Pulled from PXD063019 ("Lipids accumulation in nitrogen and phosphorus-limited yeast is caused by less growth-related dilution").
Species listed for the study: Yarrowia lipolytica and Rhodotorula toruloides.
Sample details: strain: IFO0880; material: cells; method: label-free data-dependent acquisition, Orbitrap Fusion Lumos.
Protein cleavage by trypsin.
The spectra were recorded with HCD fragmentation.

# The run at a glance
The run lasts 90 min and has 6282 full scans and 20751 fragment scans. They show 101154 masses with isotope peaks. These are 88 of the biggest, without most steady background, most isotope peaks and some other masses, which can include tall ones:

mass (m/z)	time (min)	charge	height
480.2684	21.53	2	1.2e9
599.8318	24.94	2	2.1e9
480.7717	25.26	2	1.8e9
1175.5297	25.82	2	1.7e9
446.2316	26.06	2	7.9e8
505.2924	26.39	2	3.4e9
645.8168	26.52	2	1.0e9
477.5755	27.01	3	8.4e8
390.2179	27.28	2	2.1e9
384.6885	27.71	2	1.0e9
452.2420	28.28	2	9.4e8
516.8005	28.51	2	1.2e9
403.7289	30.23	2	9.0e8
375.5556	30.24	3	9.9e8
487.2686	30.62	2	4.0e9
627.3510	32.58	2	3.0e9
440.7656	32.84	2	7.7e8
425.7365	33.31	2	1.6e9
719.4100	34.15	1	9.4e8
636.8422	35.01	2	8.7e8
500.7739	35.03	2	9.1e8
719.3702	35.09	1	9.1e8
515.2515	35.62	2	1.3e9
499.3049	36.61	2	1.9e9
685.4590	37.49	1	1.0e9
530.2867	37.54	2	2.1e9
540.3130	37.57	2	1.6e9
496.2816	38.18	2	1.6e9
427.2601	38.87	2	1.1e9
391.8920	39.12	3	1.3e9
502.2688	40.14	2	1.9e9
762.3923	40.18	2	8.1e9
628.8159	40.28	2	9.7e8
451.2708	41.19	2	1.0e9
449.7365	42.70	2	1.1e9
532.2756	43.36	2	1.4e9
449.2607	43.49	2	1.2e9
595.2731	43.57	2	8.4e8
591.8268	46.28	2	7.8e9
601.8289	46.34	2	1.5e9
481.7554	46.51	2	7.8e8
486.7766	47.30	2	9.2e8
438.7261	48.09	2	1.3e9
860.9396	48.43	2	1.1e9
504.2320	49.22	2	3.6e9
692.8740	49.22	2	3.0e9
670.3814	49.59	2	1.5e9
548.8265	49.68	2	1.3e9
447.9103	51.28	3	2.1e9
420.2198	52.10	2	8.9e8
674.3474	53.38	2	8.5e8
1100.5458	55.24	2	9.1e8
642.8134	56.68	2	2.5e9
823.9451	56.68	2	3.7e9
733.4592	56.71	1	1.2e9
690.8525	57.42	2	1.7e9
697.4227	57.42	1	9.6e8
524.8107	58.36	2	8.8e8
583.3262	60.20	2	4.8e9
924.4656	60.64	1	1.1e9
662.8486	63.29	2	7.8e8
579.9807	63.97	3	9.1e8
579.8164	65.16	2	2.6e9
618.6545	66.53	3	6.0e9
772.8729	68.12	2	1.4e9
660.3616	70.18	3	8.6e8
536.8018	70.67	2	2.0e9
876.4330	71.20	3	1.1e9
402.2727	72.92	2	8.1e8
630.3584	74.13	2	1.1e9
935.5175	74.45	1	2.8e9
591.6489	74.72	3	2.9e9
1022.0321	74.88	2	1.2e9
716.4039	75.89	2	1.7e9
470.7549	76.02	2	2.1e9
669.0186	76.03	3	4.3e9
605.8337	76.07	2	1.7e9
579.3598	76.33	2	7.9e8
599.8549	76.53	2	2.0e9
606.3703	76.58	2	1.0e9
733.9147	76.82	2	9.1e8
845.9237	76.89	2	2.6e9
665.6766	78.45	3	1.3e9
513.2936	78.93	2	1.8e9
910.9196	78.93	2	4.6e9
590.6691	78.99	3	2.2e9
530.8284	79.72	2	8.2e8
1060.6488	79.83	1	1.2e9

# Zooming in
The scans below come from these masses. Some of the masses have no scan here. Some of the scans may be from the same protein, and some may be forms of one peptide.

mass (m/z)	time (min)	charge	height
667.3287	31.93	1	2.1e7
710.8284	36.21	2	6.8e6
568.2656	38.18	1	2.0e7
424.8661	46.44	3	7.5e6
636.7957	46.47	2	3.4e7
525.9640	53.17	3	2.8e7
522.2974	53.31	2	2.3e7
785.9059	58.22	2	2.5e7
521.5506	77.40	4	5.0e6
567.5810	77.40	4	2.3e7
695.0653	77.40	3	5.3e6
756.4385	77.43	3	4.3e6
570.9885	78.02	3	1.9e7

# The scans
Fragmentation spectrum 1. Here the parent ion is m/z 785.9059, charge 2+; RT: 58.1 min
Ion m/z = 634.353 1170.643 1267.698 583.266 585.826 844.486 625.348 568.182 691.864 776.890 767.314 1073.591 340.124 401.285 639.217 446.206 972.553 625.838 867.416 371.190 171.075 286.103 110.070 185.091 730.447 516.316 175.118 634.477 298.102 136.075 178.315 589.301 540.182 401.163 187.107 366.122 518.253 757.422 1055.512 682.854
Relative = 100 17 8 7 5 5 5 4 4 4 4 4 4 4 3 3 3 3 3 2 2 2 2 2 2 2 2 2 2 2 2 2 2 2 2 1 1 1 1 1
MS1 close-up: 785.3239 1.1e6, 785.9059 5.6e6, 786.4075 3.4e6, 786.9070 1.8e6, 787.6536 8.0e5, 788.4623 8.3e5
Likeliest peptide: STDPPTQNTIDILR
ID confidence: secure, 99%
From: FGENESH: predicted gene_2.372 protein (FGENESH: predicted gene_2.372, A0A0K3C9N0)
Peaks accounted for:
b2-H2O: 171.08
y1: 175.12
b3-H2O: 286.10
b4: 401.16
y3: 401.29
y4: 516.32
y10²⁺: 585.83
y11-H2O²⁺: 625.35
y11-NH3²⁺: 625.84
y11²⁺: 634.35
y12-H2O²⁺: 682.85
y12²⁺: 691.86
y6: 730.45
y7: 844.49
y8: 972.55
y9: 1073.59
y10: 1170.64
y11: 1267.70

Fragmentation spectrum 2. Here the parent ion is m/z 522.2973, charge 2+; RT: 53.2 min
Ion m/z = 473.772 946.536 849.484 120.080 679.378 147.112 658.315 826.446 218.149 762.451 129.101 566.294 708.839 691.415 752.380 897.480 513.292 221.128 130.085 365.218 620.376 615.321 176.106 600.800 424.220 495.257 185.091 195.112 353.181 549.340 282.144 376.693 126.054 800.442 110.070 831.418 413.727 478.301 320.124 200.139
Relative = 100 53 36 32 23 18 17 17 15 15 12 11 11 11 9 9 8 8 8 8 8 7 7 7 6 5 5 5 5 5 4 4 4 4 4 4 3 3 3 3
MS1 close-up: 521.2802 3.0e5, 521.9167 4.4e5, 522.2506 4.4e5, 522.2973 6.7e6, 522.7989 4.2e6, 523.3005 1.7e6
Likeliest peptide: PPSAAAALFAK
ID confidence: secure, 99%
From: FGENESH: predicted gene_2.372 protein (FGENESH: predicted gene_2.372, A0A0K3C9N0)
Peaks accounted for:
imm. F: 120.08
y1-H2O: 129.10
y1-NH3: 130.09
y1: 147.11
internal PS: 185.09
b2: 195.11
y2-H2O: 200.14
y2: 218.15
b3: 282.14
b4: 353.18
y3: 365.22
b5: 424.22
y10²⁺: 473.77
y4: 478.30
b6: 495.26
parent-H2O²⁺: 513.29
y5: 549.34
b7: 566.29
y6: 620.38
b8: 679.38
y7: 691.42
y8: 762.45
b9: 826.45
y9: 849.48
b10: 897.48
y10: 946.54

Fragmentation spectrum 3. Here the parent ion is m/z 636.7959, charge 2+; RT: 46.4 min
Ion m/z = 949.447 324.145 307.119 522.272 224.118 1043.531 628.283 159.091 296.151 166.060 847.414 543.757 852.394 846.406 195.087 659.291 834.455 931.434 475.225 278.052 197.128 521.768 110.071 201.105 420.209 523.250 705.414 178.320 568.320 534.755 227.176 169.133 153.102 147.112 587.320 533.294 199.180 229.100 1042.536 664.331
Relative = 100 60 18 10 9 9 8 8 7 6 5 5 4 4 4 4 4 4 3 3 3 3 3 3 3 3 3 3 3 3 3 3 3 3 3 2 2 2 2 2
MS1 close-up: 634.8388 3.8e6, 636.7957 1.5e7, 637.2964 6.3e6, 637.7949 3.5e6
Likeliest peptide: WHPGMMLEGSK
ID confidence: secure, 99%
From: L-ornithine N(5)-monooxygenase [NAD(P)H] (FGENESH: predicted gene_15.170, A0A0K3CPW6)
Peaks accounted for:
imm. H: 110.07
y1: 147.11
imm. W: 159.09
a2: 296.15
b2: 324.15
y4: 420.21
y9²⁺: 475.23
y5: 533.29
y10-H2O²⁺: 534.76
y10²⁺: 543.76
parent-NH3²⁺: 628.28
internal PGMMLE: 659.29
y6: 664.33
y8: 852.39
y9-H2O: 931.43
y9: 949.45

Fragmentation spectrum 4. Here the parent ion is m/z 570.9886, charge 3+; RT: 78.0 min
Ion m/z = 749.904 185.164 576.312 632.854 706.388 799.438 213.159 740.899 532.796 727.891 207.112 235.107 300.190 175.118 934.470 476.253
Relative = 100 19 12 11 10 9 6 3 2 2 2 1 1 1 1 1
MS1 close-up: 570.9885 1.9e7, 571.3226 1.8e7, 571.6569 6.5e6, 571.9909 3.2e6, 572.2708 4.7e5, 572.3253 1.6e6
Likeliest peptide: LVSFISLSTFTPSRR
ID confidence: secure, 99%
From: L-ornithine N(5)-monooxygenase [NAD(P)H] (FGENESH: predicted gene_15.170, A0A0K3CPW6)
Peaks accounted for:
y1: 175.12
a2: 185.16
internal SF-CO: 207.11
b2: 213.16
internal SF: 235.11
b3: 300.19
y8²⁺: 476.25
y9²⁺: 532.80
y10²⁺: 576.31
y11²⁺: 632.85
y12²⁺: 706.39
y13-H2O²⁺: 740.90
y13²⁺: 749.90
y14²⁺: 799.44
y8-NH3: 934.47

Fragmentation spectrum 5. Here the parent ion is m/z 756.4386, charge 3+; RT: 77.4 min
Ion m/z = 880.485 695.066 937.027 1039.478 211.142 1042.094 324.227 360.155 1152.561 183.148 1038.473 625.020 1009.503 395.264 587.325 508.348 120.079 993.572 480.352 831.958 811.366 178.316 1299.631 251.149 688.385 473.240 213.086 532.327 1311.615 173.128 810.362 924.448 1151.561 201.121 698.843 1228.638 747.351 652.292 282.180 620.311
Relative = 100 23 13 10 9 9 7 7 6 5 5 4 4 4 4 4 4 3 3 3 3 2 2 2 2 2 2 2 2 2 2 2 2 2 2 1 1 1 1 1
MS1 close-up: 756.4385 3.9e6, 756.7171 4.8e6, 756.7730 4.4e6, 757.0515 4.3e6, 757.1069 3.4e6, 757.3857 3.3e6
Likeliest peptide: LAPLLPSSLPHRPQIDMLIR
ID confidence: probable, 90%
From: L-ornithine N(5)-monooxygenase [NAD(P)H] (FGENESH: predicted gene_15.170, A0A0K3CPW6)
Peaks accounted for:
internal SL-CO: 173.13
internal PL-CO: 183.15
internal SL: 201.12
internal PL: 211.14
b3: 282.18
internal PLL: 324.23
b4: 395.26
internal IDML: 473.24
a5: 480.35
b5: 508.35
y4: 532.33
y11²⁺: 688.39
y18³⁺: 695.07
y14²⁺: 831.96
y15²⁺: 880.49
y16²⁺: 937.03
y17²⁺: 993.57
y18²⁺: 1042.09

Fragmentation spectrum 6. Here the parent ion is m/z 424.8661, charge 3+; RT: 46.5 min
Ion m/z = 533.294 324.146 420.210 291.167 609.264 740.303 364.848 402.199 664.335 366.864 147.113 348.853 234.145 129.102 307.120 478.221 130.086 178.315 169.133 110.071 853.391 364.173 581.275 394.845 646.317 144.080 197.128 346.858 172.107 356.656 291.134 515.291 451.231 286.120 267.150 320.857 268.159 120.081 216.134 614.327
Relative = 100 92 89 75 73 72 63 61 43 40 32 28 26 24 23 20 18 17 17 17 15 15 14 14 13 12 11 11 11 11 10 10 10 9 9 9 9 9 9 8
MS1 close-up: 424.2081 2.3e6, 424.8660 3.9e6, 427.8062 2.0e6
The same neutral mass as scan 3, in a different charge state and at about the same time. Recurring here: scan 3's b2, y1, y4, y5 and y6.
Likeliest peptide: WHPGMMLEGSK
ID confidence: secure, 99%
From: L-ornithine N(5)-monooxygenase [NAD(P)H] (FGENESH: predicted gene_15.170, A0A0K3CPW6)
Peaks accounted for:
imm. H: 110.07
y1-H2O: 129.10
y1-NH3: 130.09
y1: 147.11
y2-H2O: 216.13
y2: 234.15
y5²⁺: 267.15
y3: 291.17
b2: 324.15
y4-H2O: 402.20
y4: 420.21
b4: 478.22
y5: 533.29
b5: 609.26
y6: 664.34
b6: 740.30
b7: 853.39

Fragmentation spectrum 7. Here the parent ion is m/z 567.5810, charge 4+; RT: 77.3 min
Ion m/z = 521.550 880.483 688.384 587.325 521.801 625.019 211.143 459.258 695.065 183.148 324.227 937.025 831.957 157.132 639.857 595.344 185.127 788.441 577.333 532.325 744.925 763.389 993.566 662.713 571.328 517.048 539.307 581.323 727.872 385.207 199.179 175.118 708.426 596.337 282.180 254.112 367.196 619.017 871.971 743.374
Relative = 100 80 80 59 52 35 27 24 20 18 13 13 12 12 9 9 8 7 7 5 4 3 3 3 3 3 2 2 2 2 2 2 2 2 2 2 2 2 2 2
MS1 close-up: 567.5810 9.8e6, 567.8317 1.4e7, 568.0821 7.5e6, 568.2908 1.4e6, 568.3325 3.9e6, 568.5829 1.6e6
The same neutral mass as scan 5, at another charge and at about the same time. Shared peaks include that scan's b3, y4, y11²⁺, y14²⁺, y15²⁺, y16²⁺, y17²⁺ and y18³⁺.
Likeliest peptide: LAPLLPSSLPHRPQIDMLIR
ID confidence: secure, 99%
From: L-ornithine N(5)-monooxygenase [NAD(P)H] (FGENESH: predicted gene_15.170, A0A0K3CPW6)
Peaks accounted for:
a2: 157.13
y1: 175.12
internal PL-CO: 183.15
b2: 185.13
internal PL: 211.14
b3: 282.18
internal PLL: 324.23
internal LPSS: 385.21
y11³⁺: 459.26
y18⁴⁺: 521.55
y18⁴⁺ isotope: 521.80
y4: 532.33
y19⁴⁺: 539.31
y9²⁺: 571.33
y15³⁺: 587.33
internal PLLPSS: 595.34
y16³⁺: 625.02
y10²⁺: 639.86
y17³⁺: 662.71
y11²⁺: 688.38
y18³⁺: 695.07
y12²⁺: 744.93
y13²⁺: 788.44
y14²⁺: 831.96
y15-NH3²⁺: 871.97
y15²⁺: 880.48
y16²⁺: 937.03
y17²⁺: 993.57

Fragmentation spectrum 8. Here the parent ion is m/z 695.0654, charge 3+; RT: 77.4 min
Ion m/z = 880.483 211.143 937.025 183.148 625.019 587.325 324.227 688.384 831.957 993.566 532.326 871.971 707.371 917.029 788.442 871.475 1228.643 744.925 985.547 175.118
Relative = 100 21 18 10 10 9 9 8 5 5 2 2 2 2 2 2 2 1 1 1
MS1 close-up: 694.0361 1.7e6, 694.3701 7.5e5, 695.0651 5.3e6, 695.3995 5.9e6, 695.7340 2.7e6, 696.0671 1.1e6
Compared with scan 5, the neutral mass is about 184.12 Da lighter. Recurring here: that scan's y4, y11²⁺, y14²⁺, y15²⁺, y16²⁺ and y17²⁺. Shifted by that mass: scan 5's b4 to 211.14 (b2 here), b5 to 324.23 (b3 here).
Likeliest peptide: PLLPSSLPHRPQIDMLIR
ID confidence: secure, 99%
From: L-ornithine N(5)-monooxygenase [NAD(P)H] (FGENESH: predicted gene_15.170, A0A0K3CPW6)
Peaks accounted for:
y1: 175.12
a2: 183.15
b2: 211.14
b3: 324.23
y4: 532.33
y15³⁺: 587.33
y16³⁺: 625.02
y11²⁺: 688.38
y12²⁺: 744.93
y13²⁺: 788.44
y14²⁺: 831.96
y7-NH3: 871.48
y15-NH3²⁺: 871.97
y15²⁺: 880.48
y16²⁺: 937.03
y8: 985.55
y17²⁺: 993.57

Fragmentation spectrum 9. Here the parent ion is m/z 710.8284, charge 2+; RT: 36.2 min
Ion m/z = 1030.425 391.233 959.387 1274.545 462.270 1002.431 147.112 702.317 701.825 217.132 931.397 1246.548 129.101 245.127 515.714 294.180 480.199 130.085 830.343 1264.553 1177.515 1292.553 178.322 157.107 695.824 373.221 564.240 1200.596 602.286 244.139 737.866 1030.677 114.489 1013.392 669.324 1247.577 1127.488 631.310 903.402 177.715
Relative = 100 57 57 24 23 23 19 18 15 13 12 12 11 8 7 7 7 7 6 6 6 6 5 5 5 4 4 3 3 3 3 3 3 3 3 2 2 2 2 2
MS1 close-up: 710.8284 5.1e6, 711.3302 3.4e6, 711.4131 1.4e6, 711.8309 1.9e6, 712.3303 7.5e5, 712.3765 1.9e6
Likeliest peptide: RSPSSSC[+125.0477]EAPFK
ID confidence: secure, 99%
From: L-ornithine N(5)-monooxygenase [NAD(P)H] (FGENESH: predicted gene_15.170, A0A0K3CPW6)
Peaks accounted for:
y1-H2O: 129.10
y1-NH3: 130.09
y1: 147.11
internal PF-CO: 217.13
b2: 244.14
internal PF: 245.13
y2: 294.18
y3-H2O: 373.22
y3: 391.23
y4: 462.27
b8²⁺: 480.20
b9²⁺: 515.71
b10²⁺: 564.24
b6: 602.29
parent-H2O²⁺: 701.83
parent-NH3²⁺: 702.32
b7: 830.34
a8: 931.40
b8: 959.39
a9: 1002.43
b9-NH3: 1013.39
b9: 1030.43
b10: 1127.49
y10: 1177.52
y11-H2O: 1246.55
y11: 1264.55
b11: 1274.55

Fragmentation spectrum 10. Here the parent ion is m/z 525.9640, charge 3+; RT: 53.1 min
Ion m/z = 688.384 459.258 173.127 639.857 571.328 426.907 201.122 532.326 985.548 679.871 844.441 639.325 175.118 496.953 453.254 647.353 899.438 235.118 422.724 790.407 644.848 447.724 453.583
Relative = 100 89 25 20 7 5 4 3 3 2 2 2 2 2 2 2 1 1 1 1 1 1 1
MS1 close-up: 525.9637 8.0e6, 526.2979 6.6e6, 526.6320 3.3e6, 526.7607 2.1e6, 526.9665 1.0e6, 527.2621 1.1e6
Compared with scan 8, the neutral mass is about 507.30 Da lighter. The peaks in common include scan 8's y1, y4 and y8.
Likeliest peptide: SLPHRPQIDMLIR
ID confidence: secure, 99%
From: L-ornithine N(5)-monooxygenase [NAD(P)H] (FGENESH: predicted gene_15.170, A0A0K3CPW6)
Peaks accounted for:
a2: 173.13
y1: 175.12
b2: 201.12
internal PH: 235.12
y10³⁺: 426.91
y11³⁺: 459.26
y12³⁺: 496.95
y4: 532.33
y9²⁺: 571.33
y10²⁺: 639.86
b11²⁺: 644.85
y5: 647.35
y11-NH3²⁺: 679.87
b6: 688.38
y8: 985.55

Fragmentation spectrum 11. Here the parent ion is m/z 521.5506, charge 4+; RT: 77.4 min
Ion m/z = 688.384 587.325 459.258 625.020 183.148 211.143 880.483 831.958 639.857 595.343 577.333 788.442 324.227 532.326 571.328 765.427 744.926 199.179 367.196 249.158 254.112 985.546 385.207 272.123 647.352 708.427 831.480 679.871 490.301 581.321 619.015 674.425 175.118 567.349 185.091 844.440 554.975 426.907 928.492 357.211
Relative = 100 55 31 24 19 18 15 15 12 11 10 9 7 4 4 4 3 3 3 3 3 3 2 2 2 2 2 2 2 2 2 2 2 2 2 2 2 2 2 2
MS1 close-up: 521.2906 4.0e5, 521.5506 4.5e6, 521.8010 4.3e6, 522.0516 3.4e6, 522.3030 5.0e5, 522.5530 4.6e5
Same neutral mass as scan 8, in a different charge state and at about the same time. Recurring here: scan 8's y8, y11²⁺, y12²⁺, y13²⁺, y14²⁺, y15²⁺, y15³⁺ and y16³⁺.
Likeliest peptide: PLLPSSLPHRPQIDMLIR
ID confidence: secure, 99%
From: L-ornithine N(5)-monooxygenase [NAD(P)H] (FGENESH: predicted gene_15.170, A0A0K3CPW6)
Peaks accounted for:
y1: 175.12
a2: 183.15
internal PS: 185.09
b2: 211.14
internal PSS-H2O: 254.11
internal PSS: 272.12
b3: 324.23
internal LPSS: 385.21
y10³⁺: 426.91
y11³⁺: 459.26
b5-H2O: 490.30
y4: 532.33
y14³⁺: 554.98
a6: 567.35
y9²⁺: 571.33
b6-H2O: 577.33
y15³⁺: 587.33
b6: 595.34
y16³⁺: 625.02
y10²⁺: 639.86
y5: 647.35
y11-NH3²⁺: 679.87
y11²⁺: 688.38
b7: 708.43
y12²⁺: 744.93
y13²⁺: 788.44
y14²⁺: 831.96
y15²⁺: 880.48
y8: 985.55

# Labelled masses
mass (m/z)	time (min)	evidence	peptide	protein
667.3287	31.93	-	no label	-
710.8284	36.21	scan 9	RSPSSSC[+125.0477]EAPFK	L-ornithine N(5)-monooxygenase [NAD(P)H] (A0A0K3CPW6)
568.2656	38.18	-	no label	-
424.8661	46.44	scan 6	WHPGMMLEGSK	L-ornithine N(5)-monooxygenase [NAD(P)H] (A0A0K3CPW6)
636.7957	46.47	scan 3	WHPGMMLEGSK	L-ornithine N(5)-monooxygenase [NAD(P)H] (A0A0K3CPW6)
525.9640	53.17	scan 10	SLPHRPQIDMLIR	L-ornithine N(5)-monooxygenase [NAD(P)H] (A0A0K3CPW6)
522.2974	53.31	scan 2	PPSAAAALFAK	FGENESH: predicted gene_2.372 protein (A0A0K3C9N0)
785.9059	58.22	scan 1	STDPPTQNTIDILR	FGENESH: predicted gene_2.372 protein (A0A0K3C9N0)
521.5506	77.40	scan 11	PLLPSSLPHRPQIDMLIR	L-ornithine N(5)-monooxygenase [NAD(P)H] (A0A0K3CPW6)
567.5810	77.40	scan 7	LAPLLPSSLPHRPQIDMLIR	L-ornithine N(5)-monooxygenase [NAD(P)H] (A0A0K3CPW6)
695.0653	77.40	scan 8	PLLPSSLPHRPQIDMLIR	L-ornithine N(5)-monooxygenase [NAD(P)H] (A0A0K3CPW6)
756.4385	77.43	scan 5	LAPLLPSSLPHRPQIDMLIR	L-ornithine N(5)-monooxygenase [NAD(P)H] (A0A0K3CPW6)
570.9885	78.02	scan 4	LVSFISLSTFTPSRR	L-ornithine N(5)-monooxygenase [NAD(P)H] (A0A0K3CPW6)

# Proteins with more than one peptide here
- Scans 1 and 2: 2 peptides of FGENESH: predicted gene_2.372 protein (FGENESH: predicted gene_2.372, A0A0K3C9N0). These scans cover residues 2-12 and 112-125 of its 1687 residues.
- Scans 3, 4, 5, 6, 7, 8, 9, 10 and 11: 6 peptides of L-ornithine N(5)-monooxygenase [NAD(P)H] (FGENESH: predicted gene_15.170, A0A0K3CPW6). These scans cover residues 90-100, 133-147, 290-309 and 560-571 of its 635 residues.